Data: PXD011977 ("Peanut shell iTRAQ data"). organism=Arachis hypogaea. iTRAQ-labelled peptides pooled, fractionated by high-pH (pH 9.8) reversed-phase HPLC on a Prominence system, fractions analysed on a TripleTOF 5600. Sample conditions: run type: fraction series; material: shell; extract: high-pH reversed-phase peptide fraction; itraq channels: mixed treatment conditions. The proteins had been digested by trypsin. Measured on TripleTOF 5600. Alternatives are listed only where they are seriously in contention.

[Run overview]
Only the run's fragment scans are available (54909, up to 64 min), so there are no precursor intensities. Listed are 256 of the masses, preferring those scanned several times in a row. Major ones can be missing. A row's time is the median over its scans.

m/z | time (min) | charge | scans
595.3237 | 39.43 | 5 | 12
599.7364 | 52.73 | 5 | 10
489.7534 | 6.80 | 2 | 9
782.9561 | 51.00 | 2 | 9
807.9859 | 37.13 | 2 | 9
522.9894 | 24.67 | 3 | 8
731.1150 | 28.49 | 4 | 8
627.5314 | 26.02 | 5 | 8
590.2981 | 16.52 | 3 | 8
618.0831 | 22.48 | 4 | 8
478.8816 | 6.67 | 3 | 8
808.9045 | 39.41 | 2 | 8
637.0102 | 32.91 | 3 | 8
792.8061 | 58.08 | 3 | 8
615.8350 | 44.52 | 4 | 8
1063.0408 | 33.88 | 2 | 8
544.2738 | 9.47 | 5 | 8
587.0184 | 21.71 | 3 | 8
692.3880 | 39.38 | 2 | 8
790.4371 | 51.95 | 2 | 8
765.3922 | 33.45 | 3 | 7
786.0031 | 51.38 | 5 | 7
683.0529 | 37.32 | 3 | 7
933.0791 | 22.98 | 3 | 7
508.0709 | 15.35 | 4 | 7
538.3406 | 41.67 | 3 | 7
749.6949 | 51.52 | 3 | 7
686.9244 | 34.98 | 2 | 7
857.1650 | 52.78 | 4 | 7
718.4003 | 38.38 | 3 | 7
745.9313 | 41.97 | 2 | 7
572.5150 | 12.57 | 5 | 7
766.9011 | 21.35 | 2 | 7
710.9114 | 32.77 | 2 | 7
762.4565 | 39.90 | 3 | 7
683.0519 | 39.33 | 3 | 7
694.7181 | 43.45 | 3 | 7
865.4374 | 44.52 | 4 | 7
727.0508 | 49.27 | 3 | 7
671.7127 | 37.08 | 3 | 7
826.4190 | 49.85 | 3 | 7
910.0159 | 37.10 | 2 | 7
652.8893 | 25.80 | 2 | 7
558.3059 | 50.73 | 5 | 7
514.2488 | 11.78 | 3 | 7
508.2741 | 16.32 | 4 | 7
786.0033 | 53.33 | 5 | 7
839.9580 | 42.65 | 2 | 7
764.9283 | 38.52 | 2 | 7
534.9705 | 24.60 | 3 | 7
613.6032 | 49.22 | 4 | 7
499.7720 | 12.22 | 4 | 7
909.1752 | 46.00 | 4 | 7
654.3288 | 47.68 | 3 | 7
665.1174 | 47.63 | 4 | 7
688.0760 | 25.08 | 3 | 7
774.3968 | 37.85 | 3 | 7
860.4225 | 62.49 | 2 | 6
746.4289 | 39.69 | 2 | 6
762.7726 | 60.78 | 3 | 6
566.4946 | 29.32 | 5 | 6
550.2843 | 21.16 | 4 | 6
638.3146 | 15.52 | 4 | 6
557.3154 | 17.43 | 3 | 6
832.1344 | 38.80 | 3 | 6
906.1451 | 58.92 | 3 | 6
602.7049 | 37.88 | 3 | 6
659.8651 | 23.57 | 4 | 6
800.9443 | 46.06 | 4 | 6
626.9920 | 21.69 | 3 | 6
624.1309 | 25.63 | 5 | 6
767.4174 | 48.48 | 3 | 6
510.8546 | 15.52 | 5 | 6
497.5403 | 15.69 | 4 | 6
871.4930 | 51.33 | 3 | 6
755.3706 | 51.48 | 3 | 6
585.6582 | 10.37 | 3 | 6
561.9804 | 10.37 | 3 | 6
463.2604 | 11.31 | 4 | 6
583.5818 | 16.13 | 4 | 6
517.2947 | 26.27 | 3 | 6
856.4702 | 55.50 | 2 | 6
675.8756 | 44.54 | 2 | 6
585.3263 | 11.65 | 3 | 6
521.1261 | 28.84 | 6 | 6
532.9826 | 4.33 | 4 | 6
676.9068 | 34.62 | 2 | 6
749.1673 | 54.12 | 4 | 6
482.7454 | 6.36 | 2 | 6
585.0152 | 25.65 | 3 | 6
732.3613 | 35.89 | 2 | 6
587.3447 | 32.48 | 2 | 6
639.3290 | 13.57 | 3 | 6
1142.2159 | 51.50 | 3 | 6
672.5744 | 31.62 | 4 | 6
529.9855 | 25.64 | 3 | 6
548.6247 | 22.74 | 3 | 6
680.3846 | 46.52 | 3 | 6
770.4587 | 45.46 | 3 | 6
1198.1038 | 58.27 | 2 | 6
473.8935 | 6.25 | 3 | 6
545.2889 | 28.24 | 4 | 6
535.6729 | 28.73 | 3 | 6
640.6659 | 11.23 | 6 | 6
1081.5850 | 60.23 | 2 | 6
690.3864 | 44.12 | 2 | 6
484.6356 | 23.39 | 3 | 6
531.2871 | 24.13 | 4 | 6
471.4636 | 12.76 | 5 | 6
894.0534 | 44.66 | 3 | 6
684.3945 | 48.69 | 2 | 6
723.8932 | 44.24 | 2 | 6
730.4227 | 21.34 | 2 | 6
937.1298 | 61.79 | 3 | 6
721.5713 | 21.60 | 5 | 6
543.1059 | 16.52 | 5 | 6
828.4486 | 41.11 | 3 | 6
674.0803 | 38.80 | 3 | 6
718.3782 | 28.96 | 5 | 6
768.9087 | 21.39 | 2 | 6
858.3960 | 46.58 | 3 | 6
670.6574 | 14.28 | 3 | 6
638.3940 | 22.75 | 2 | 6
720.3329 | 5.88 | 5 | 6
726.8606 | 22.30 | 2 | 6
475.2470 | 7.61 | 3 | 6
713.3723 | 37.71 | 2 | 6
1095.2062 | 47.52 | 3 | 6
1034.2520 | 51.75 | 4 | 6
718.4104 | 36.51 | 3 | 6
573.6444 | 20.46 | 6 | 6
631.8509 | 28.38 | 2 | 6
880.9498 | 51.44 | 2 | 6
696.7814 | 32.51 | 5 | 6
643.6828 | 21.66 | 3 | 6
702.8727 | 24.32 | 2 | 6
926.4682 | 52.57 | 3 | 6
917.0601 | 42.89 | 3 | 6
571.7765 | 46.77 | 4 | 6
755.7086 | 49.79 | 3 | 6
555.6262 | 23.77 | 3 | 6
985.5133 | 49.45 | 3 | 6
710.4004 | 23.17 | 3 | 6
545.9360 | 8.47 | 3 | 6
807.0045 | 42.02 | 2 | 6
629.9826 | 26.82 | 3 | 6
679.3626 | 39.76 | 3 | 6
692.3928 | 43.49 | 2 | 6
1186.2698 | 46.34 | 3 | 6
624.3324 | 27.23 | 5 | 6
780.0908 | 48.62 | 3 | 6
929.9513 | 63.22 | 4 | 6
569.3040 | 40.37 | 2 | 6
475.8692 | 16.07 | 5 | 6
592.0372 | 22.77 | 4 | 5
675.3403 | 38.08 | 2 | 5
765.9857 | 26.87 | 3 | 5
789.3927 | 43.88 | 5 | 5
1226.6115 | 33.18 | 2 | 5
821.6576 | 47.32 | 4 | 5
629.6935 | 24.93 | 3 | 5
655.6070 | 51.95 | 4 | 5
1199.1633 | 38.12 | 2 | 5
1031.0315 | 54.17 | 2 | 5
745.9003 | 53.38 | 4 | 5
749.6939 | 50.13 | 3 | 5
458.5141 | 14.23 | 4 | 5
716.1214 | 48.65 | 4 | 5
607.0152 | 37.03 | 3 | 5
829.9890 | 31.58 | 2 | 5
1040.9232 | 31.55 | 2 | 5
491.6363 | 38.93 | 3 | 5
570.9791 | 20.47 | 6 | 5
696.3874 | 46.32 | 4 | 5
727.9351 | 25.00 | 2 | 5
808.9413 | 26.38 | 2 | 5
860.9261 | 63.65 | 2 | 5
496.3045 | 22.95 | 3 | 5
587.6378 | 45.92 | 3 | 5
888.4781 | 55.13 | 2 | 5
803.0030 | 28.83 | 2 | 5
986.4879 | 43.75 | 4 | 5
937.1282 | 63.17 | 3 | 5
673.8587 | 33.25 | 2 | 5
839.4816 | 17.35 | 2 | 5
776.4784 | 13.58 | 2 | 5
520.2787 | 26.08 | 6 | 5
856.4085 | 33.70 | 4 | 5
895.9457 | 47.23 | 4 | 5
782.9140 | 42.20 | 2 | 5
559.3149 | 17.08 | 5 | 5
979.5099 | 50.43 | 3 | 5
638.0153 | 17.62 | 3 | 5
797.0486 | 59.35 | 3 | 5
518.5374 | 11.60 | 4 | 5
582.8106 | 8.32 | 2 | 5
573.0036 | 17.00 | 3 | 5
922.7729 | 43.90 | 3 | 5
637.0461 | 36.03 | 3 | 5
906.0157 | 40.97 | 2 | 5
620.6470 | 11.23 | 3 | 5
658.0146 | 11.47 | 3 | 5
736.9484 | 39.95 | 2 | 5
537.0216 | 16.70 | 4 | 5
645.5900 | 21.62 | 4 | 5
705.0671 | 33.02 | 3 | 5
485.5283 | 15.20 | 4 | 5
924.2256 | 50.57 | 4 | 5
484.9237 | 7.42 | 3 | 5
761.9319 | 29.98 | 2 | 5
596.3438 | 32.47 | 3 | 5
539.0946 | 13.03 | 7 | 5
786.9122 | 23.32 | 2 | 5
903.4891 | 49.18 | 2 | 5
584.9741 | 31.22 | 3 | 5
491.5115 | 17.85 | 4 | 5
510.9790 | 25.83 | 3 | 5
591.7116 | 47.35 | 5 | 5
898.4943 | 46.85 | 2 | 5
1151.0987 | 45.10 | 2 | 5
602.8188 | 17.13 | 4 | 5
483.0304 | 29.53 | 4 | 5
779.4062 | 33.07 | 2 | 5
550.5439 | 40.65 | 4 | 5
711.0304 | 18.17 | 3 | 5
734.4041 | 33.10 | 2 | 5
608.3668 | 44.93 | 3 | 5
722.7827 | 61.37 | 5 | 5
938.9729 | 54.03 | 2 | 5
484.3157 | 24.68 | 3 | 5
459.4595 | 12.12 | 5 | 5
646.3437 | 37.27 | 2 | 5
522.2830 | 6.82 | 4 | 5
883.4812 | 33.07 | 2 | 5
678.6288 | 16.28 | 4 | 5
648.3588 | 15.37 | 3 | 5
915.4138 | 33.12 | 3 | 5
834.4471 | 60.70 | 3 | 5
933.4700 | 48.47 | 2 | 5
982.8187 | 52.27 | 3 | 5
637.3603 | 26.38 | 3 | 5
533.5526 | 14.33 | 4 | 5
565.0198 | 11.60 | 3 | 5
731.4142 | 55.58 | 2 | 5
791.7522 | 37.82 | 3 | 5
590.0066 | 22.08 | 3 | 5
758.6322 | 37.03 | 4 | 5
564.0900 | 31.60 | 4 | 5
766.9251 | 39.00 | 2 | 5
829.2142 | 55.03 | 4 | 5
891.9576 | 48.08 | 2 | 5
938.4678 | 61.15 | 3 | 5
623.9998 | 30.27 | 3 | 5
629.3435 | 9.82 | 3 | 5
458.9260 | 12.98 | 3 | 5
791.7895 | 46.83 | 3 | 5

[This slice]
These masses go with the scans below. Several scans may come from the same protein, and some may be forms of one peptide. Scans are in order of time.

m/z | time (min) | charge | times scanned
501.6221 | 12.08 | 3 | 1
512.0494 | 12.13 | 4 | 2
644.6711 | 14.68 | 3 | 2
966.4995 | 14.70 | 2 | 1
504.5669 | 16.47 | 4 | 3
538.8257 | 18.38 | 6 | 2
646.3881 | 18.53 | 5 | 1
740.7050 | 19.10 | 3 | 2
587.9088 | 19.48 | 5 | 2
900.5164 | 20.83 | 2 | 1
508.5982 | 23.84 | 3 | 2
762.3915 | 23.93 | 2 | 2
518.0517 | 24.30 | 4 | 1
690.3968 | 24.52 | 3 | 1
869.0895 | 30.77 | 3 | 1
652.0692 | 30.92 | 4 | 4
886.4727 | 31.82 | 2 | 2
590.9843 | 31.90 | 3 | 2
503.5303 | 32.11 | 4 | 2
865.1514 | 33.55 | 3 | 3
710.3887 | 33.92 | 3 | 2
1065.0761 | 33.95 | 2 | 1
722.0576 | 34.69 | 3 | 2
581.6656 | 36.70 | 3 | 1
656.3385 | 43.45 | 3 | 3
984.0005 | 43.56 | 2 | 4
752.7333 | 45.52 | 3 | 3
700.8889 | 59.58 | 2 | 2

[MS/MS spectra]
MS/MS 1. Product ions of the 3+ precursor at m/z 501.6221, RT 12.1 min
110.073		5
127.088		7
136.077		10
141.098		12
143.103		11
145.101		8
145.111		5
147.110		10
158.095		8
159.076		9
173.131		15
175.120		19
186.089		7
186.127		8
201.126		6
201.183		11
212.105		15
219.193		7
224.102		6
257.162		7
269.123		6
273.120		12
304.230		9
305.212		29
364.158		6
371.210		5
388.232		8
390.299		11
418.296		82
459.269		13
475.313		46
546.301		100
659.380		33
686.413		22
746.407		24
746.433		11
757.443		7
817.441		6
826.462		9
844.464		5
Peak assignments:
| m/z | ion |
|---|---|
| 175.120 | y1 +R |
| 388.232 | y3 +NV |
| 459.269 | y4 +A |
| 546.301 | y5 +S |
| 659.380 | y6 +I |
| 746.407 | y7 +S |
| 817.441 | y8 +A |
| 418.296 | b1 +[iTRAQ8plex]-I |
| 475.313 | b2 +G |
| 686.413 | b4 +PN |
| 757.443 | b5 +A |
| 158.095 | y1-NH3 |
| 257.162 | y2-NH3 |
| 371.210 | y3-NH3 |
| 826.462 | b6-H2O |
| 390.299 | a1 |
| 159.076 | internal AS |
| 269.123 | internal GPN |
| 273.120 | internal NAS |
| 305.212 | intact tag |
Candidate peptides:
#1 [iTRAQ8plex]-IGPNASISANVR	99%
From: Uncharacterized protein (Ahy_B05g076064, A0A444Z2V2)

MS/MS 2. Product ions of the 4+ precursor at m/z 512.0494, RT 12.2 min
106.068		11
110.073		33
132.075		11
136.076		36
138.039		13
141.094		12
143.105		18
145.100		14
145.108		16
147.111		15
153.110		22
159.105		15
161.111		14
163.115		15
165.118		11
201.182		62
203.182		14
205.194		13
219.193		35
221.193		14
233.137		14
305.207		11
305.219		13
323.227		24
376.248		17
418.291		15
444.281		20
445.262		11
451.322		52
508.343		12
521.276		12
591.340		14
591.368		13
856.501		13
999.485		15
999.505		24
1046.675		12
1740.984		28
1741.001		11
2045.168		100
Peak assignments:
| m/z | ion |
|---|---|
| 451.322 | y1 +K[iTRAQ8plex] |
| 1046.675 | y3 +YK[iTRAQ8plex] |
| 999.505 | b5 |
| 136.076 | Imm-Y |
Candidate peptides:
#1 [iTRAQ8plex]-RFFEDYK[iTRAQ8plex]K[iTRAQ8plex]	90%
From: a variant or close relative of inorganic diphosphatase (Ahy_B06g082007, A0A444YMT7)

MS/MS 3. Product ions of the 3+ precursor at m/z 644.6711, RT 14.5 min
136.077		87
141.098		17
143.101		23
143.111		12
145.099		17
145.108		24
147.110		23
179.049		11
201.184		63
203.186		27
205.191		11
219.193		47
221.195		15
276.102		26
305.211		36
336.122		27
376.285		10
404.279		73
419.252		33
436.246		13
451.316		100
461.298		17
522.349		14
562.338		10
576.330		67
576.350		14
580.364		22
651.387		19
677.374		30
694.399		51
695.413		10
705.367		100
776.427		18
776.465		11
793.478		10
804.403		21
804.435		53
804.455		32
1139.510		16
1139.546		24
Peak assignments:
| m/z | ion |
|---|---|
| 451.316 | y1 +K[iTRAQ8plex] |
| 580.364 | y2 +E |
| 694.399 | y3 +N |
| 404.279 | b1 +[iTRAQ8plex]-V |
| 461.298 | b2 +G |
| 576.330 | b3 +D |
| 705.367 | b4 +E |
| 804.435 | b5 +V |
| 1139.546 | b8 +YGD |
| 677.374 | y3-NH3 |
| 376.285 | a1 |
| 136.077 | Imm-Y |
| 305.211 | intact tag |
Candidate peptides:
#1 [iTRAQ8plex]-VGDEVYGDVNEK[iTRAQ8plex]	99%
From: Enoyl reductase (ER) domain-containing protein (Ahy_B03g062760, A0A444ZV87)

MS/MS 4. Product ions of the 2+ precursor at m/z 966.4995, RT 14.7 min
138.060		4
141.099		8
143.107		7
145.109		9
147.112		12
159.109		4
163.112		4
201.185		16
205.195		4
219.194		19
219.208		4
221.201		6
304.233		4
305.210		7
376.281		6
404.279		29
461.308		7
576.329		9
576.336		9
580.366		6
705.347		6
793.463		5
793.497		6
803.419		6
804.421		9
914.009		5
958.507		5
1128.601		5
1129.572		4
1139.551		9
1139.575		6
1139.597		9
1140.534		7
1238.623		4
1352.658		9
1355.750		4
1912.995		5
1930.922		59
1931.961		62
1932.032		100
Same neutral mass as scan 3, in a different charge state and at about the same time. Shared peaks include that scan's b1, b2, b3, b8 and y2.
Peak assignments:
| m/z | ion |
|---|---|
| 580.366 | y2 +EK[iTRAQ8plex] |
| 793.463 | y4 +VN |
| 1128.601 | y7 +YGD |
| 404.279 | b1 +[iTRAQ8plex]-V |
| 461.308 | b2 +G |
| 576.329 | b3 +D |
| 1139.551 | b8 |
| 1238.623 | b9 +V |
| 1352.658 | b10 +N |
| 376.281 | a1 |
| 305.210 | intact tag |
Candidate peptides:
#1 [iTRAQ8plex]-VGDEVYGDVNEK[iTRAQ8plex]	99%
From: Enoyl reductase (ER) domain-containing protein (Ahy_B03g062760, A0A444ZV87)

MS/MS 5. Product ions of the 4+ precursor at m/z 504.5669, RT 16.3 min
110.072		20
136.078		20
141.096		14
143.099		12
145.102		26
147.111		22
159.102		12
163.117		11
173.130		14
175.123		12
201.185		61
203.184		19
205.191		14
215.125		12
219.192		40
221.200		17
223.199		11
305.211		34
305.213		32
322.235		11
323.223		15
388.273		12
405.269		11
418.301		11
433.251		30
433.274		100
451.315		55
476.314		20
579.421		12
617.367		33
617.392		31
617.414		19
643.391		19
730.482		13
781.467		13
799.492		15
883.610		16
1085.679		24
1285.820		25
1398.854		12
Peak assignments:
| m/z | ion |
|---|---|
| 451.315 | y1 +K[iTRAQ8plex] |
| 883.610 | y2 +K[iTRAQ8plex] |
| 1085.679 | y4 +SD |
| 643.391 | y6++ +SL |
| 1398.854 | y7 +I |
| 433.274 | b1 +[iTRAQ8plex]-Q |
| 617.392 | b3 +AL |
| 730.482 | b4 +I |
| 799.492 | b5-H2O |
| 405.269 | a1 |
| 476.314 | a2 |
| 305.211 | intact tag |
Candidate peptides:
#1 [iTRAQ8plex]-QALISLSDK[iTRAQ8plex]K[iTRAQ8plex]	99%
From: MGS-like domain-containing protein (Ahy_B10g106236, A0A444XA98)

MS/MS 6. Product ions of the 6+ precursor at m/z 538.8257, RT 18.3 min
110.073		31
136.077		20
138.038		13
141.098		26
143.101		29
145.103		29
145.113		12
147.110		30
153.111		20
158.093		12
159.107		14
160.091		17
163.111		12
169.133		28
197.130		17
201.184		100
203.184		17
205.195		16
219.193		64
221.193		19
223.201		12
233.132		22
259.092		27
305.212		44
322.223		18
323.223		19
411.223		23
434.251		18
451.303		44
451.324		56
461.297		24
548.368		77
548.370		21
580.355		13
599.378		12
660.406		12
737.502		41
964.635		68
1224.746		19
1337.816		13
Peak assignments:
| m/z | ion |
|---|---|
| 451.324 | y1 +K[iTRAQ8plex] |
| 548.370 | y2 +P |
| 737.502 | b1 +[iTRAQ8plex]-K[iTRAQ8plex] |
| 964.635 | b3 +LN |
| 1224.746 | b5 +PY |
| 1337.816 | b6 +L |
| 660.406 | b6-H2O++ |
| 411.223 | internal PVVD |
| 136.077 | Imm-Y |
| 305.212 | intact tag |
Candidate peptides:
#1 [iTRAQ8plex]-K[iTRAQ8plex]LNPYLESGQVK[iTRAQ8plex]PVVDPK[iTRAQ8plex]	90%
From: Enoyl reductase (ER) domain-containing protein (Ahy_B03g062760, A0A444ZV87)

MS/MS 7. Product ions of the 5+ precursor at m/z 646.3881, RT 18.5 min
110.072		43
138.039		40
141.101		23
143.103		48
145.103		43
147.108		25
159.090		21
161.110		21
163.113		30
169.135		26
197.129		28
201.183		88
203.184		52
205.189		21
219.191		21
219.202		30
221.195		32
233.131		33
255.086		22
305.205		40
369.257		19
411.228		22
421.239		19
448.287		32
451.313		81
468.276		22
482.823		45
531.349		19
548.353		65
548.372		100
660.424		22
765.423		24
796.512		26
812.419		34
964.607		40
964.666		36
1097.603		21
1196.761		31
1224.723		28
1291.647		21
Peak assignments:
| m/z | ion |
|---|---|
| 451.313 | y1 +K[iTRAQ8plex] |
| 548.372 | y2 +P |
| 369.257 | b1++ +[iTRAQ8plex]-K[iTRAQ8plex] |
| 482.823 | b3++ +LN |
| 531.349 | b4++ +P |
| 660.424 | b6-H2O++ |
| 1224.723 | b14-H2O++ |
Candidate peptides:
#1 [iTRAQ8plex]-K[iTRAQ8plex]LNPYLESGQVK[iTRAQ8plex]PVVDPK[iTRAQ8plex]	90%
From: Enoyl reductase (ER) domain-containing protein (Ahy_B03g062760, A0A444ZV87)

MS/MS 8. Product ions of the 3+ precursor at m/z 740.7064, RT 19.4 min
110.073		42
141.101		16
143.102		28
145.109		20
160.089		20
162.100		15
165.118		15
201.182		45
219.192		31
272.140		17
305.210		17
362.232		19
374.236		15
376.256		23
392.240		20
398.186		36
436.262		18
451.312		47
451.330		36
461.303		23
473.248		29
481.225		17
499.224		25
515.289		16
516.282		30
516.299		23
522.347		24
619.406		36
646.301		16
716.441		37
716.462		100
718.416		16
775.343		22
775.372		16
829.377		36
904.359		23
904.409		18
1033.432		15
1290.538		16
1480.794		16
Peak assignments:
| m/z | ion |
|---|---|
| 473.248 | y4 |
| 829.377 | y8 |
| 392.240 | b1 +[iTRAQ8plex]-S |
| 272.140 | y2-NH3 |
| 305.210 | intact tag |
Candidate peptides:
#1 [iTRAQ8plex]-SLPTSVASAAAMPGSDSPNR	60%
#2 anything else	40%
From: Alanine--tRNA ligase (Ahy_A03g016492, A0A445E3E5), if the peptide is right

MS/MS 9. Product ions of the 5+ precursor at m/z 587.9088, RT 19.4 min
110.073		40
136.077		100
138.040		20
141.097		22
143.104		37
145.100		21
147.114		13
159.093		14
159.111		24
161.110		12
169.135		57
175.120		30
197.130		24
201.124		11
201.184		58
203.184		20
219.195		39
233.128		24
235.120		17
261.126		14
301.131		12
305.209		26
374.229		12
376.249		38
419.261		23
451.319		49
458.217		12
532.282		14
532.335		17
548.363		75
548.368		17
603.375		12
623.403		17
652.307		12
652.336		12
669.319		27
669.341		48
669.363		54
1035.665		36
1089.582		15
Peak assignments:
| m/z | ion |
|---|---|
| 175.120 | y1 +R |
| 669.363 | y5 |
| 652.336 | y10++ |
| 376.249 | b1 +[iTRAQ8plex]-A |
| 548.368 | a3 |
| 136.077 | Imm-Y |
Candidate peptides:
#1 [iTRAQ8plex]-ALSLAAASSSSSPPTTRYDVFISFR	30%
#2 anything else	70%
From: TMV resistance protein N (DS421_19g641890, A0A6B9V452), if the peptide is right

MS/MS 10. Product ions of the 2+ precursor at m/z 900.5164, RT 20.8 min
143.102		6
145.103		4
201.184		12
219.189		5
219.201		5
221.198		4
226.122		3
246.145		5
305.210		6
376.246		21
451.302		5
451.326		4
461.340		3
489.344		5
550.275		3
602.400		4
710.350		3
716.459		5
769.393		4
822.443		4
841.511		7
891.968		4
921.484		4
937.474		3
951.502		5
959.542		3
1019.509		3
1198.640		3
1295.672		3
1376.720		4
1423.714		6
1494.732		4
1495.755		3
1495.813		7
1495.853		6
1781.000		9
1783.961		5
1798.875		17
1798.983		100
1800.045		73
Peak assignments:
| m/z | ion |
|---|---|
| 451.326 | y1 +K[iTRAQ8plex] |
| 841.511 | y5 |
| 1198.640 | y8 +NQD |
| 376.246 | b1 +[iTRAQ8plex]-A |
| 489.344 | b2 +L |
| 716.459 | b4 +IN |
| 959.542 | b6 +QD |
| 461.340 | a2 |
| 1800.045 | prec |
Candidate peptides:
#1 [iTRAQ8plex]-ALINQDGVFSK[iTRAQ8plex]	90%
From: Protein kinase domain-containing protein (Ahy_B08g090713, A0A444Y0H8)

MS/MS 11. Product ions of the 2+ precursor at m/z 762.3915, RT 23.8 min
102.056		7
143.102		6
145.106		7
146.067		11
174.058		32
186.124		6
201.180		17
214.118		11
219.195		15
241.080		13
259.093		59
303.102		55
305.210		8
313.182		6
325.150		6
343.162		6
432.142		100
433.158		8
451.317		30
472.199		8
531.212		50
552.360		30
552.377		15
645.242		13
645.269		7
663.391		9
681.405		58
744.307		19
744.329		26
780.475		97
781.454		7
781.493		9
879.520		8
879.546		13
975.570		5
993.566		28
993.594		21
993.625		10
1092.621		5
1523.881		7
Peak assignments:
| m/z | ion |
|---|---|
| 451.317 | y1 +K[iTRAQ8plex] |
| 552.360 | y2 +T |
| 681.405 | y3 +E |
| 780.475 | y4 +V |
| 879.546 | y5 +V |
| 993.594 | y6 +N |
| 174.058 | b1 +[Acetyl]-M |
| 303.102 | b2 +E |
| 432.142 | b3 +E |
| 531.212 | b4 +V |
| 645.242 | b5 +N |
| 744.329 | b6 +V |
| 663.391 | y3-H2O |
| 975.570 | y6-H2O |
| 186.124 | internal VN-CO |
| 214.118 | internal VN |
| 241.080 | internal EE-H2O |
| 259.093 | internal EE |
| 325.150 | internal EVN-H2O |
| 343.162 | internal EVN |
| 472.199 | internal EEVN |
| 102.056 | Imm-E |
| 305.210 | intact tag |
Candidate peptides:
#1 [Acetyl]-MEEVNVVETK[iTRAQ8plex]	99%
From: CMP/dCMP-type deaminase domain-containing protein (Ahy_A01g000564, A0A445EKI3)

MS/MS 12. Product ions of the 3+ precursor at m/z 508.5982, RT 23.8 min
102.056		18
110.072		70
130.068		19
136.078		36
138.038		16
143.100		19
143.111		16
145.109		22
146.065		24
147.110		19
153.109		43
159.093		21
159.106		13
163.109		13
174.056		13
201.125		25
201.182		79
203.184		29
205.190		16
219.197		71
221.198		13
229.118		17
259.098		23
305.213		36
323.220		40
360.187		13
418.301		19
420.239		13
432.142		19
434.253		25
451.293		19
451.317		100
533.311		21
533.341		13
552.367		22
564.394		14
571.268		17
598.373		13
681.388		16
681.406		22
The same neutral mass as scan 11, in a different charge state and at about the same time. Shared peaks include that scan's b1, b3, y1, y2 and y3.
Peak assignments:
| m/z | ion |
|---|---|
| 451.317 | y1 +K[iTRAQ8plex] |
| 552.367 | y2 +T |
| 681.406 | y3 +E |
| 174.056 | b1 +[Acetyl]-M |
| 432.142 | b3 +EE |
| 146.065 | a1 |
| 102.056 | Imm-E |
| 305.213 | intact tag |
Candidate peptides:
#1 [Acetyl]-MEEVNVVETK[iTRAQ8plex]	99%
From: CMP/dCMP-type deaminase domain-containing protein (Ahy_A01g000564, A0A445EKI3)

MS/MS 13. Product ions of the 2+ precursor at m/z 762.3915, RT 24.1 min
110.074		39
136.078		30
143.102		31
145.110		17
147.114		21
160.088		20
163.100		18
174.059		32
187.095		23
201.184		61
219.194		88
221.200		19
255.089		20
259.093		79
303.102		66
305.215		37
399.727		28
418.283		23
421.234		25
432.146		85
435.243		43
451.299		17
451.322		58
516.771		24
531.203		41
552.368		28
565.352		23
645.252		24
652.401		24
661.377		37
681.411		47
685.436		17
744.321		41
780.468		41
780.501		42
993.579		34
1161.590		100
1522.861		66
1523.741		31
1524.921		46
Same precursor as scan 11 and at about the same time. The peaks in common include scan 11's b4, b5, b6, y1, y2, y3, y4 and y6.
Peak assignments:
| m/z | ion |
|---|---|
| 451.322 | y1 +K[iTRAQ8plex] |
| 552.368 | y2 +T |
| 681.411 | y3 +E |
| 780.468 | y4 +V |
| 993.579 | y6 +NV |
| 174.059 | b1 +[Acetyl]-M |
| 303.102 | b2 +E |
| 432.146 | b3 +E |
| 531.203 | b4 +V |
| 645.252 | b5 +N |
| 744.321 | b6 +V |
| 305.215 | intact tag |
Candidate peptides:
#1 [Acetyl]-MEEVNVVETK[iTRAQ8plex]	99%
From: CMP/dCMP-type deaminase domain-containing protein (Ahy_A01g000564, A0A445EKI3)

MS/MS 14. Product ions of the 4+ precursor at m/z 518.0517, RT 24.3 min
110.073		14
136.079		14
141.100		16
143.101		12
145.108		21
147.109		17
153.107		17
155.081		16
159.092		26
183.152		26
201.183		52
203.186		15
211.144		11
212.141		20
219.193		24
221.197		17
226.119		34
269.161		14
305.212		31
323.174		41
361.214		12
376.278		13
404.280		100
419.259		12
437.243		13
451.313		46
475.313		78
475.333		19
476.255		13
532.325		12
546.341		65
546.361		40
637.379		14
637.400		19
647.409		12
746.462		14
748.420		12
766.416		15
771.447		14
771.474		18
Peak assignments:
| m/z | ion |
|---|---|
| 451.313 | y1 +K[iTRAQ8plex] |
| 637.400 | y2 +W |
| 404.280 | b1 +[iTRAQ8plex]-V |
| 475.313 | b2 +A |
| 546.361 | b3 +A |
| 771.474 | b6 +PAG |
| 748.420 | y3-H2O |
| 226.119 | internal PAG |
| 323.174 | internal PPQ |
| 159.092 | Imm-W |
| 305.212 | intact tag |
Candidate peptides:
#1 [iTRAQ8plex]-VAAPAGPPQPLEWK[iTRAQ8plex]	90%
From: Serine/threonine-protein phosphatase 2A 55 kDa regulatory subunit B (Ahy_B09g095158, A0A444XD35)

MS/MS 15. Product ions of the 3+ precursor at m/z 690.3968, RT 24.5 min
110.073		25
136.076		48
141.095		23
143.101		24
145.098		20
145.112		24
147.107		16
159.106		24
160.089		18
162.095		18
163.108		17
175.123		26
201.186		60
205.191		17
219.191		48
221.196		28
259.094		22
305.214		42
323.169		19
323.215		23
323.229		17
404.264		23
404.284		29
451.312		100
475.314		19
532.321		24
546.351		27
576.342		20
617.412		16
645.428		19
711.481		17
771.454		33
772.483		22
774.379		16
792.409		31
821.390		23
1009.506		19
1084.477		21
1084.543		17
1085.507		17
The same neutral mass as scan 14, in a different charge state and at about the same time. The peaks in common include that scan's b1, b2, b3 and y1.
Peak assignments:
| m/z | ion |
|---|---|
| 451.312 | y1 +K[iTRAQ8plex] |
| 404.284 | b1 +[iTRAQ8plex]-V |
| 475.314 | b2 +A |
| 546.351 | b3 +A |
| 771.454 | b6 +PAG |
Candidate peptides:
#1 [iTRAQ8plex]-VAAPAGPPQPLEWK[iTRAQ8plex]	90%
From: Serine/threonine-protein phosphatase 2A 55 kDa regulatory subunit B (Ahy_B09g095158, A0A444XD35)

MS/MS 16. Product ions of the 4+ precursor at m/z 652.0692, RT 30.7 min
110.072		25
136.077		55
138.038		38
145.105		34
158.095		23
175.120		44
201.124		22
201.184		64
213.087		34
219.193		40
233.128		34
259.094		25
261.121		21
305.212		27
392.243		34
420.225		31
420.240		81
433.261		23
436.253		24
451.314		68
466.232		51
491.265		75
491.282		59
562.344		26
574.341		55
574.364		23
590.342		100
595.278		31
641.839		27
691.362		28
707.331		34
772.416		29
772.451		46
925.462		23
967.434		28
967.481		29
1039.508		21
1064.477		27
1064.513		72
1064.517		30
Peak assignments:
| m/z | ion |
|---|---|
| 175.120 | y1 +R |
| 466.232 | y4 +SFG |
| 595.278 | y5 +E |
| 641.839 | b8++ |
| 158.095 | y1-NH3 |
| 110.072 | Imm-H |
| 305.212 | intact tag |
Candidate peptides:
#1 [iTRAQ8plex]-QQEAHIRDVIEEEEESFGR	60%
#2 anything else	40%
From: Alanine--tRNA ligase (Ahy_A03g016492, A0A445E3E5), if the peptide is right

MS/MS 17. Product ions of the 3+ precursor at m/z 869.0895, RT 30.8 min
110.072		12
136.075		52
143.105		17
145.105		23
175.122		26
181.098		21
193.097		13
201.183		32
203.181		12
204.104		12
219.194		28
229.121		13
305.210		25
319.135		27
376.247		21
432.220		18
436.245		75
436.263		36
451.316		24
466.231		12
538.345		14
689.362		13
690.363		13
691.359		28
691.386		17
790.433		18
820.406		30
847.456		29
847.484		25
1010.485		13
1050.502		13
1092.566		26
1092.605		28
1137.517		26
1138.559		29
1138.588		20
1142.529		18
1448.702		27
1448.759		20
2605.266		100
Peak assignments:
| m/z | ion |
|---|---|
| 175.122 | y1 +R |
| 690.363 | b3 +[iTRAQ8plex]-QQE |
| 691.386 | b9++ |
| 2605.266 | prec |
| 110.072 | Imm-H |
| 305.210 | intact tag |
Candidate peptides:
#1 [iTRAQ8plex]-QQEAHIRDVIEEEEESFGR	60%
#2 anything else	40%
From: Alanine--tRNA ligase (Ahy_A03g016492, A0A445E3E5), if the peptide is right

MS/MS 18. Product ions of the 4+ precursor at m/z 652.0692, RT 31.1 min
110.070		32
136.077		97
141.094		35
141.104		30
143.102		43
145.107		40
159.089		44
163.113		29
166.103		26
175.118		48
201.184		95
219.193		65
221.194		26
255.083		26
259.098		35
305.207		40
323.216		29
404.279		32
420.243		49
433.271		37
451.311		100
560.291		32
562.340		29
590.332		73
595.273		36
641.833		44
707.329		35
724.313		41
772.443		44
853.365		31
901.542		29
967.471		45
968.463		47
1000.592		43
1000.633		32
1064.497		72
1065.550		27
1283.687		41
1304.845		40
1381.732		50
Peak assignments:
| m/z | ion |
|---|---|
| 175.118 | y1 +R |
| 595.273 | y5 |
| 724.313 | y6 +E |
| 853.365 | y7 +E |
| 433.271 | b1 +[iTRAQ8plex]-Q |
| 641.833 | b8++ |
| 1381.732 | b9 +V |
| 110.070 | Imm-H |
| 305.207 | intact tag |
Candidate peptides:
#1 [iTRAQ8plex]-QQEAHIRDVIEEEEESFGR	90%
From: Alanine--tRNA ligase (Ahy_A03g016492, A0A445E3E5)

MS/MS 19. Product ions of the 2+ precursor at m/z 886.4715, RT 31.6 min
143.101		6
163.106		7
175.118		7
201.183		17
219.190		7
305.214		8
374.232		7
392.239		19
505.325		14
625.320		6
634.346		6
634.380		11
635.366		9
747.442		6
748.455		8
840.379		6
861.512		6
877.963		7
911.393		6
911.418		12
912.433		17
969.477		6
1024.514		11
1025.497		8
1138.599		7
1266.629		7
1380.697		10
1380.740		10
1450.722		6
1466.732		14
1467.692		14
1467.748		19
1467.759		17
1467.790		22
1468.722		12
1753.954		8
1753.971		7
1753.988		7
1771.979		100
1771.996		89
Peak assignments:
| m/z | ion |
|---|---|
| 175.118 | y1 +R |
| 840.379 | y7 |
| 911.418 | y8 +A |
| 1024.514 | y9 +I |
| 1266.629 | y11 +EL |
| 392.239 | b1 +[iTRAQ8plex]-S |
| 505.325 | b2 +L |
| 634.380 | b3 +E |
| 747.442 | b4 +L |
Candidate peptides:
#1 [iTRAQ8plex]-SLELIASENFTSR at M+1	99%
From: Serine hydroxymethyltransferase (Ahy_B04g072808, A0A444ZP19)

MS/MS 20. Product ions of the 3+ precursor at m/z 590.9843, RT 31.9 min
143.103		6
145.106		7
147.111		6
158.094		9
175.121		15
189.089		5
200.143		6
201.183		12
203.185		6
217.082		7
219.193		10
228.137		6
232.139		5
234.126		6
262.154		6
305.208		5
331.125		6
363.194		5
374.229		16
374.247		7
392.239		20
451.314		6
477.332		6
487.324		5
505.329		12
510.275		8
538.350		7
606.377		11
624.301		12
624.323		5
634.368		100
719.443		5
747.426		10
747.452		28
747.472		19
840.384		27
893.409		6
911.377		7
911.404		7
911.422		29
Peak assignments:
| m/z | ion |
|---|---|
| 175.121 | y1 +R |
| 262.154 | y2 +S |
| 363.194 | y3 +T |
| 510.275 | y4 +F |
| 624.301 | y5 +N |
| 840.384 | y7 +SE |
| 911.422 | y8 +A |
| 392.239 | b1 +[iTRAQ8plex]-S |
| 505.329 | b2 +L |
| 634.368 | b3 +E |
| 747.452 | b4 +L |
| 158.094 | y1-NH3 |
| 893.409 | y8-H2O |
| 487.324 | b2-H2O |
| 477.332 | a2 |
| 606.377 | a3 |
| 217.082 | internal SE |
| 331.125 | internal SEN |
Candidate peptides:
#1 [iTRAQ8plex]-SLELIASENFTSR	99%
From: Serine hydroxymethyltransferase (Ahy_B04g072808, A0A444ZP19)

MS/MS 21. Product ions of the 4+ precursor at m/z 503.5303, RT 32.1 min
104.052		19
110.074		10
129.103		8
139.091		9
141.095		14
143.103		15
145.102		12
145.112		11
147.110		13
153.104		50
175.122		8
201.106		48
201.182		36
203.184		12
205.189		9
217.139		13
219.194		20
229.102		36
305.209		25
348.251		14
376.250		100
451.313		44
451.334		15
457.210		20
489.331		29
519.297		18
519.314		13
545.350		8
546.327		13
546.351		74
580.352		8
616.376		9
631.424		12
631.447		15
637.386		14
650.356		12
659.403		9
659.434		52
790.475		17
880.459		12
Peak assignments:
| m/z | ion |
|---|---|
| 451.313 | y1 +K[iTRAQ8plex] |
| 580.352 | y2 +E |
| 637.386 | y3 +G |
| 880.459 | y5 +DQ |
| 376.250 | b1 +[iTRAQ8plex]-A |
| 489.331 | b2 +I |
| 546.351 | b3 +G |
| 659.434 | b4 +L |
| 790.475 | b5 +M |
| 348.251 | a1 |
| 457.210 | internal PMID |
| 104.052 | Imm-M |
| 305.209 | intact tag |
Candidate peptides:
#1 [iTRAQ8plex]-AIGLMPMIDQGEK[iTRAQ8plex]	99%
From: inorganic diphosphatase (Ahy_B06g082007, A0A444YMT7)

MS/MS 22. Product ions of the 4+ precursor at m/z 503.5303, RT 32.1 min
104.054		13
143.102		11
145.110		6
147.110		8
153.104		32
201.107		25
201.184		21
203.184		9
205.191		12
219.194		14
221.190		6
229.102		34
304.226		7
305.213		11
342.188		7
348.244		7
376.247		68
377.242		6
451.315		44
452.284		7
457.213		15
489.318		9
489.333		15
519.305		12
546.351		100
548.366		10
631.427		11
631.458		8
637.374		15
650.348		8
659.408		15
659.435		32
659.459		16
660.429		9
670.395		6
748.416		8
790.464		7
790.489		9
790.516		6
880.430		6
Same precursor as scan 21 and at about the same time. Shared peaks include that scan's b1, b2, b3, b4, b5, y1 and y3.
Peak assignments:
| m/z | ion |
|---|---|
| 451.315 | y1 +K[iTRAQ8plex] |
| 637.374 | y3 +GE |
| 376.247 | b1 +[iTRAQ8plex]-A |
| 489.333 | b2 +I |
| 546.351 | b3 +G |
| 659.435 | b4 +L |
| 790.464 | b5 +M |
| 748.416 | y4-NH3 |
| 104.054 | Imm-M |
| 305.213 | intact tag |
Candidate peptides:
#1 [iTRAQ8plex]-AIGLMPMIDQGEK[iTRAQ8plex]	99%
From: inorganic diphosphatase (Ahy_B06g082007, A0A444YMT7)

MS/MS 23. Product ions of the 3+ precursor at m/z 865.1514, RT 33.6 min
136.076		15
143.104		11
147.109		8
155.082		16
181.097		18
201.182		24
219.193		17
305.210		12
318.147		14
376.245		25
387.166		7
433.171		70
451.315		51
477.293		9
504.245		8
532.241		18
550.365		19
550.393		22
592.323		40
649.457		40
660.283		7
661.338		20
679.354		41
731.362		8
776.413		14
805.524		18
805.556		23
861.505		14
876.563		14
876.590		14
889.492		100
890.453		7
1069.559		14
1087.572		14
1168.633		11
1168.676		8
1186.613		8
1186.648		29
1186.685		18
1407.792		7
Peak assignments:
| m/z | ion |
|---|---|
| 451.315 | y1 +K[iTRAQ8plex] |
| 550.393 | y2 +V |
| 649.457 | y3 +V |
| 805.556 | y5 +GV |
| 876.590 | y6 +A |
| 1407.792 | y11 |
| 376.245 | b1 +[iTRAQ8plex]-A |
| 477.293 | b2 +T |
| 592.323 | b3 +D |
| 679.354 | b4 +S |
| 776.413 | b5 +P |
| 889.492 | b6 +L |
| 1186.648 | b9 +PTV |
| 661.338 | b4-H2O |
| 1168.633 | b9-H2O |
| 155.082 | internal PG |
| 433.171 | internal PGYD |
| 532.241 | internal PGYDV |
| 136.076 | Imm-Y |
| 305.210 | intact tag |
Candidate peptides:
#1 [iTRAQ8plex]-ATDSPLPTVPGYDVAGVVVK[iTRAQ8plex]	99%
From: Enoyl reductase (ER) domain-containing protein (Ahy_B03g062760, A0A444ZV87)

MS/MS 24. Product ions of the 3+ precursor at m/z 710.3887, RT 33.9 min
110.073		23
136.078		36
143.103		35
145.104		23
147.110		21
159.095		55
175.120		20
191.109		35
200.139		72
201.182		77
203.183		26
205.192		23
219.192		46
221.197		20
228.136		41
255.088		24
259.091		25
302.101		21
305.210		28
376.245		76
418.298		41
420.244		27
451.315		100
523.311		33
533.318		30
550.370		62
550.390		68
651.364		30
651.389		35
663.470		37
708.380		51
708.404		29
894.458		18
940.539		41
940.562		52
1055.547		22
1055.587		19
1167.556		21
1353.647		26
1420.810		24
Peak assignments:
| m/z | ion |
|---|---|
| 451.315 | y1 +K[iTRAQ8plex] |
| 550.390 | y2 +V |
| 663.470 | y3 +I |
| 376.245 | b1 +[iTRAQ8plex]-A |
| 523.311 | b2 +F |
| 651.389 | b3 +Q |
| 708.404 | b4 +G |
| 1167.556 | b8 |
| 1353.647 | b10 +EG |
Candidate peptides:
#1 [iTRAQ8plex]-AFQGWGTDEGLIVK[iTRAQ8plex]	99%
From: Annexin (Ahy_B03g062254, A0A444ZTI1)

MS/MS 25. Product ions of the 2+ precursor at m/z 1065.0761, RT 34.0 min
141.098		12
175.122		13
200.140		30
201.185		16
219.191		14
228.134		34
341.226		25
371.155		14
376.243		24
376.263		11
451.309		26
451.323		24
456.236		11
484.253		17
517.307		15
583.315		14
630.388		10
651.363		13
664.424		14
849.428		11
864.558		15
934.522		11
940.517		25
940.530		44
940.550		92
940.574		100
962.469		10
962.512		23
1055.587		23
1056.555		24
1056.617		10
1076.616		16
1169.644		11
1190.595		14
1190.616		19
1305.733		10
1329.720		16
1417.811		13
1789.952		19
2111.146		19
Peak assignments:
| m/z | ion |
|---|---|
| 451.323 | y1 +K[iTRAQ8plex] |
| 376.243 | b1 +[iTRAQ8plex]-A |
Candidate peptides:
#1 [iTRAQ8plex]-AFQGWGTDEGLIVK[iTRAQ8plex]	60%
#2 [iTRAQ8plex]-VGEMRGHSALLSALVER	10%
#3 anything else	30%
From: Annexin (Ahy_B03g062254, A0A444ZTI1), if the peptide is right

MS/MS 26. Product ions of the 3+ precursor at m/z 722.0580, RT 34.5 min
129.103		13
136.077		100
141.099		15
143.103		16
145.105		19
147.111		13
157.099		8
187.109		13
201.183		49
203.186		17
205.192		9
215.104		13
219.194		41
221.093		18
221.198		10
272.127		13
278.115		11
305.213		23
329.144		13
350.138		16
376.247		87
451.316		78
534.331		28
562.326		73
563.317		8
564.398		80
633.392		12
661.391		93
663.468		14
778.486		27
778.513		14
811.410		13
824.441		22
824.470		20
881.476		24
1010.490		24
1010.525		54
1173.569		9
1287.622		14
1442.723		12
Peak assignments:
| m/z | ion |
|---|---|
| 451.316 | y1 +K[iTRAQ8plex] |
| 564.398 | y2 +L |
| 663.468 | y3 +V |
| 778.486 | y4 +D |
| 376.247 | b1 +[iTRAQ8plex]-A |
| 562.326 | b2 +W |
| 661.391 | b3 +V |
| 881.476 | b5 +YG |
| 1010.525 | b6 +E |
| 1173.569 | b7 +Y |
| 1287.622 | b9 +GG |
| 534.331 | a2 |
| 633.392 | a3 |
| 215.104 | internal VD |
| 221.093 | internal YG |
| 329.144 | internal GGVD |
| 136.077 | Imm-Y |
| 305.213 | intact tag |
Candidate peptides:
#1 [iTRAQ8plex]-AWVYGEYGGVDVLK[iTRAQ8plex]	99%
From: Enoyl reductase (ER) domain-containing protein (Ahy_B03g062760, A0A444ZV87)

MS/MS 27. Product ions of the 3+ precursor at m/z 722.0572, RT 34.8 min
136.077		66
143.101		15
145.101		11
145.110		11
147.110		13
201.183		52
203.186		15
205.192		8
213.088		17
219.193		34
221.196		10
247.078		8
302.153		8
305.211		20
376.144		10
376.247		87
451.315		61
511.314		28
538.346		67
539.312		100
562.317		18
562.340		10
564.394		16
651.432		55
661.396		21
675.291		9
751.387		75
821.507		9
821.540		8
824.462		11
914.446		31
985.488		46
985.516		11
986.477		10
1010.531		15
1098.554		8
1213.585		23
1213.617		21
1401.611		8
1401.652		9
The same precursor as scan 26 and at about the same time. Shared peaks include that scan's b1, b2, b3, b6, y1 and y2.
Peak assignments:
| m/z | ion |
|---|---|
| 451.315 | y1 +K[iTRAQ8plex] |
| 564.394 | y2 +L |
| 376.247 | b1 +[iTRAQ8plex]-A |
| 562.340 | b2 +W |
| 661.396 | b3 +V |
| 824.462 | b4 +Y |
| 1010.531 | b6 +GE |
| 136.077 | Imm-Y |
| 305.211 | intact tag |
Candidate peptides:
#1 [iTRAQ8plex]-AWVYGEYGGVDVLK[iTRAQ8plex]	99%
From: Enoyl reductase (ER) domain-containing protein (Ahy_B03g062760, A0A444ZV87)
Probable second peptide in the scan: [iTRAQ8plex]-AYPDYALDMGIISK[iTRAQ8plex], charge 3, m/z 722.39; its peaks: y2 538.346, b2 539.312, y3 651.432, b4 751.387, y5 821.540, b6 985.488

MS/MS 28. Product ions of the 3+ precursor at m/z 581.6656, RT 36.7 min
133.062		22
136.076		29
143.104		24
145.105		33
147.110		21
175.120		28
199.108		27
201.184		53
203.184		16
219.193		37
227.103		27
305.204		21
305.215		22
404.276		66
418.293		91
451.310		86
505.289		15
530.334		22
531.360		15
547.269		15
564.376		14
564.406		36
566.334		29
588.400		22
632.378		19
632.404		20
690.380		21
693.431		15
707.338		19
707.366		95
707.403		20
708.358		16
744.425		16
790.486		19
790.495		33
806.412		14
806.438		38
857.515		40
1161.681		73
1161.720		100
Peak assignments:
| m/z | ion |
|---|---|
| 451.310 | y1 +K[iTRAQ8plex] |
| 564.406 | y2 +L |
| 693.431 | y3 +E |
| 790.495 | y4 +P |
| 404.276 | b1 +[iTRAQ8plex]-V |
| 707.366 | b4 +MGD |
| 806.438 | b5 +V |
Candidate peptides:
#1 [iTRAQ8plex]-VMGDVFPELK[iTRAQ8plex]	99%
From: Alanine--tRNA ligase (Ahy_A03g016492, A0A445E3E5)

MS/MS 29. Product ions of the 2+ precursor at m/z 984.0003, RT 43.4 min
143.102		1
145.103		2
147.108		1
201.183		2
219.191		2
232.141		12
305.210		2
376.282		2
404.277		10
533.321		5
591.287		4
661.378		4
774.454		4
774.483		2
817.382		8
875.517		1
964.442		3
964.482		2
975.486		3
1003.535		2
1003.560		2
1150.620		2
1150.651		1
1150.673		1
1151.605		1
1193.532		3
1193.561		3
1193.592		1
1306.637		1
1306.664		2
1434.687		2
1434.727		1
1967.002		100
Peak assignments:
| m/z | ion |
|---|---|
| 232.141 | y2 +GR |
| 591.287 | y5 +MLD |
| 817.382 | y7 +PE |
| 964.442 | y8 +F |
| 1193.561 | y10 +TQ |
| 1306.637 | y11 +L |
| 1434.687 | y12 +Q |
| 404.277 | b1 +[iTRAQ8plex]-V |
| 533.321 | b2 +E |
| 661.378 | b3 +Q |
| 774.454 | b4 +L |
| 875.517 | b5 +T |
| 1003.560 | b6 +Q |
| 1150.651 | b7 +F |
| 376.282 | a1 |
| 975.486 | prec-NH3++ |
| 1967.002 | prec |
| 305.210 | intact tag |
Candidate peptides:
#1 [iTRAQ8plex]-VEQLTQFPEMLDGR	99%
From: MGS-like domain-containing protein (Ahy_B10g106236, A0A444XA98)

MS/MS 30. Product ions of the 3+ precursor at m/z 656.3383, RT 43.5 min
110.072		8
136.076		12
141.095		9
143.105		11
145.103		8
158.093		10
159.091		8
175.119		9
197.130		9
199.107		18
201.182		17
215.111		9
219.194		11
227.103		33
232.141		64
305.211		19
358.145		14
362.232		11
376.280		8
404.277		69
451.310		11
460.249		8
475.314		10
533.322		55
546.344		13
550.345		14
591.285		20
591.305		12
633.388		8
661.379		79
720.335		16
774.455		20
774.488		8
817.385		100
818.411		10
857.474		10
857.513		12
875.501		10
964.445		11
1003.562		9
Same neutral mass as scan 29, in a different charge state and at about the same time. Shared peaks include scan 29's b3, b4, b5, b6, y2, y5, y7 and y8.
Peak assignments:
| m/z | ion |
|---|---|
| 175.119 | y1 +R |
| 232.141 | y2 +G |
| 460.249 | y4 +LD |
| 591.285 | y5 +M |
| 720.335 | y6 +E |
| 817.385 | y7 +P |
| 964.445 | y8 +F |
| 404.277 | b1 +[iTRAQ8plex]-V |
| 533.322 | b2 +E |
| 661.379 | b3 +Q |
| 774.455 | b4 +L |
| 875.501 | b5 +T |
| 1003.562 | b6 +Q |
| 158.093 | y1-NH3 |
| 215.111 | y2-NH3 |
| 857.513 | b5-H2O |
| 376.280 | a1 |
| 633.388 | a3 |
| 199.107 | internal PE-CO |
| 227.103 | internal PE |
| 305.211 | intact tag |
Candidate peptides:
#1 [iTRAQ8plex]-VEQLTQFPEMLDGR	99%
From: MGS-like domain-containing protein (Ahy_B10g106236, A0A444XA98)

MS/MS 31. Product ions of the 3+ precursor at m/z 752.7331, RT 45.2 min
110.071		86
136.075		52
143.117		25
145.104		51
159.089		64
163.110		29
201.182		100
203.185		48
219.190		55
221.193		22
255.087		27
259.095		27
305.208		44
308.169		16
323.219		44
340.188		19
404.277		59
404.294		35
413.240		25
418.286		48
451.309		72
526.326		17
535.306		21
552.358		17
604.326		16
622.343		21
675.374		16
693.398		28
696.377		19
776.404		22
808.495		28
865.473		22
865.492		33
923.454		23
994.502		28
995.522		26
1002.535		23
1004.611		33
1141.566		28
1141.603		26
Peak assignments:
| m/z | ion |
|---|---|
| 451.309 | y1 +K[iTRAQ8plex] |
| 865.492 | y5 |
| 1002.535 | y6 +H |
| 404.277 | b1 +[iTRAQ8plex]-V |
| 622.343 | b3 +MS |
| 693.398 | b4 +A |
| 994.502 | b7 +TEA |
| 1141.603 | b8 +F |
| 696.377 | b10++ +IH |
| 675.374 | b4-H2O |
| 308.169 | internal IHG |
| 110.071 | Imm-H |
| 305.208 | intact tag |
Candidate peptides:
#1 [iTRAQ8plex]-VMSATEAFIHGLDEK[iTRAQ8plex]	98%
From: ATP citrate synthase (Ahy_A05g025243, A0A445D8E6)

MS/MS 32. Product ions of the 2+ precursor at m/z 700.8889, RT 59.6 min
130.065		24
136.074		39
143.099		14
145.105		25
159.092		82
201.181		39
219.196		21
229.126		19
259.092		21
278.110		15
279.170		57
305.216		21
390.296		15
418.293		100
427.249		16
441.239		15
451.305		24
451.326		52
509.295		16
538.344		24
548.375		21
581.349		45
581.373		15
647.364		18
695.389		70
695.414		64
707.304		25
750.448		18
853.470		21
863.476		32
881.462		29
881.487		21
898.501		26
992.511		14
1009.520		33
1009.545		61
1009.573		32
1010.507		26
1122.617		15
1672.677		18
Peak assignments:
| m/z | ion |
|---|---|
| 279.170 | y2 +FL |
| 418.293 | b1 +[iTRAQ8plex]-I |
| 581.349 | b2 +Y |
| 695.414 | b3 +N |
| 881.487 | b4 +W |
| 1009.545 | b5 +Q |
| 1122.617 | b6 +I |
| 863.476 | b4-H2O |
| 992.511 | b5-NH3 |
| 390.296 | a1 |
| 136.074 | Imm-Y |
| 159.092 | Imm-W |
Candidate peptides:
#1 [iTRAQ8plex]-IYNWQIFL	99%
From: Bifunctional fucokinase/fucose pyrophosphorylase (Ahy_B06g081514, A0A444YLC5)

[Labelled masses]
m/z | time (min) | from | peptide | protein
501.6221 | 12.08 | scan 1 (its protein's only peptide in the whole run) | [iTRAQ8plex]-IGPNASISANVR | Uncharacterized protein (A0A444Z2V2) (rests on one peptide)
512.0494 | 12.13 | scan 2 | [iTRAQ8plex]-RFFEDYK[iTRAQ8plex]K[iTRAQ8plex] | a variant or close relative of inorganic diphosphatase (A0A444YMT7)
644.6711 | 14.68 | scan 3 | [iTRAQ8plex]-VGDEVYGDVNEK[iTRAQ8plex] | Enoyl reductase (ER) domain-containing protein (A0A444ZV87)
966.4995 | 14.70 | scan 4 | [iTRAQ8plex]-VGDEVYGDVNEK[iTRAQ8plex] | Enoyl reductase (ER) domain-containing protein (A0A444ZV87)
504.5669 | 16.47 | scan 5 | [iTRAQ8plex]-QALISLSDK[iTRAQ8plex]K[iTRAQ8plex] | MGS-like domain-containing protein (A0A444XA98)
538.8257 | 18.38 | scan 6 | [iTRAQ8plex]-K[iTRAQ8plex]LNPYLESGQVK[iTRAQ8plex]PVVDPK[iTRAQ8plex] | Enoyl reductase (ER) domain-containing protein (A0A444ZV87)
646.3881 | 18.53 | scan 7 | [iTRAQ8plex]-K[iTRAQ8plex]LNPYLESGQVK[iTRAQ8plex]PVVDPK[iTRAQ8plex] | Enoyl reductase (ER) domain-containing protein (A0A444ZV87)
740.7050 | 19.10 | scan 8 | [iTRAQ8plex]-SLPTSVASAAAMPGSDSPNR (uncertain) | Alanine--tRNA ligase (A0A445E3E5), if the peptide is right
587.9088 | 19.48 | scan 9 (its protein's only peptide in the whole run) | [iTRAQ8plex]-ALSLAAASSSSSPPTTRYDVFISFR (only a guess) | TMV resistance protein N (A0A6B9V452), if the peptide is right (rests on one peptide)
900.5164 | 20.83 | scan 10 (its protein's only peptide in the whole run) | [iTRAQ8plex]-ALINQDGVFSK[iTRAQ8plex] | Protein kinase domain-containing protein (A0A444Y0H8) (rests on one peptide)
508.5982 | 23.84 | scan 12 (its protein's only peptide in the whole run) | [Acetyl]-MEEVNVVETK[iTRAQ8plex] | CMP/dCMP-type deaminase domain-containing protein (A0A445EKI3) (rests on one peptide)
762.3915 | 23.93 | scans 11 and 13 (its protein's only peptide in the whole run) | [Acetyl]-MEEVNVVETK[iTRAQ8plex] | CMP/dCMP-type deaminase domain-containing protein (A0A445EKI3) (rests on one peptide)
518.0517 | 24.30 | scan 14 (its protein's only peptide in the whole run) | [iTRAQ8plex]-VAAPAGPPQPLEWK[iTRAQ8plex] | Serine/threonine-protein phosphatase 2A 55 kDa regulatory subunit B (A0A444XD35) (rests on one peptide)
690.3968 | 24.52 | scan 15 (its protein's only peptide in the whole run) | [iTRAQ8plex]-VAAPAGPPQPLEWK[iTRAQ8plex] | Serine/threonine-protein phosphatase 2A 55 kDa regulatory subunit B (A0A444XD35) (rests on one peptide)
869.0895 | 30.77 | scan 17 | [iTRAQ8plex]-QQEAHIRDVIEEEEESFGR (uncertain) | Alanine--tRNA ligase (A0A445E3E5), if the peptide is right
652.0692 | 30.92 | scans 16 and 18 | [iTRAQ8plex]-QQEAHIRDVIEEEEESFGR | Alanine--tRNA ligase (A0A445E3E5)
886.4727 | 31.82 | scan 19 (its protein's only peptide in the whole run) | [iTRAQ8plex]-SLELIASENFTSR at M+1 | Serine hydroxymethyltransferase (A0A444ZP19) (rests on one peptide)
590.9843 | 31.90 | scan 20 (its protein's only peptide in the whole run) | [iTRAQ8plex]-SLELIASENFTSR | Serine hydroxymethyltransferase (A0A444ZP19) (rests on one peptide)
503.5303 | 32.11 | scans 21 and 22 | [iTRAQ8plex]-AIGLMPMIDQGEK[iTRAQ8plex] | inorganic diphosphatase (A0A444YMT7)
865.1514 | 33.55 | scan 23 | [iTRAQ8plex]-ATDSPLPTVPGYDVAGVVVK[iTRAQ8plex] | Enoyl reductase (ER) domain-containing protein (A0A444ZV87)
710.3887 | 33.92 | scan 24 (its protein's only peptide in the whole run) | [iTRAQ8plex]-AFQGWGTDEGLIVK[iTRAQ8plex] | Annexin (A0A444ZTI1) (rests on one peptide)
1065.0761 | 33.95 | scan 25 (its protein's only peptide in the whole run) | [iTRAQ8plex]-AFQGWGTDEGLIVK[iTRAQ8plex] (uncertain) | Annexin (A0A444ZTI1), if the peptide is right (rests on one peptide)
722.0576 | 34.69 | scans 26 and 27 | [iTRAQ8plex]-AWVYGEYGGVDVLK[iTRAQ8plex] | Enoyl reductase (ER) domain-containing protein (A0A444ZV87)
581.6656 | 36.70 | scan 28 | [iTRAQ8plex]-VMGDVFPELK[iTRAQ8plex] | Alanine--tRNA ligase (A0A445E3E5)
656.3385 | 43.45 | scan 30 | [iTRAQ8plex]-VEQLTQFPEMLDGR | MGS-like domain-containing protein (A0A444XA98)
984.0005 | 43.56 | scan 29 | [iTRAQ8plex]-VEQLTQFPEMLDGR | MGS-like domain-containing protein (A0A444XA98)
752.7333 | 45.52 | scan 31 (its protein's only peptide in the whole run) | [iTRAQ8plex]-VMSATEAFIHGLDEK[iTRAQ8plex] | ATP citrate synthase (A0A445D8E6) (rests on one peptide)
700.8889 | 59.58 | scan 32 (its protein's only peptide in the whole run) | [iTRAQ8plex]-IYNWQIFL | Bifunctional fucokinase/fucose pyrophosphorylase (A0A444YLC5) (rests on one peptide)

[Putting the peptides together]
- Scans 2, 21 and 22: 2 peptides of inorganic diphosphatase (Ahy_B06g082007, A0A444YMT7) or of its close relatives.
- Scans 3, 4, 6, 7, 23, 26 and 27: 4 peptides of Enoyl reductase (ER) domain-containing protein (Ahy_B03g062760, A0A444ZV87). These scans cover residues 79-92, 130-149, 159-170 and 338-355 of its 385 residues.
- Scans 5, 29 and 30: 2 peptides of MGS-like domain-containing protein (Ahy_B10g106236, A0A444XA98). These scans cover residues 84-93 and 129-142 of its 605 residues.
- Scans 18 and 28: 2 peptides of Alanine--tRNA ligase (Ahy_A03g016492, A0A445E3E5). These scans cover residues 413-441 of its 1003 residues. Scans 8, 16 and 17 may belong here too.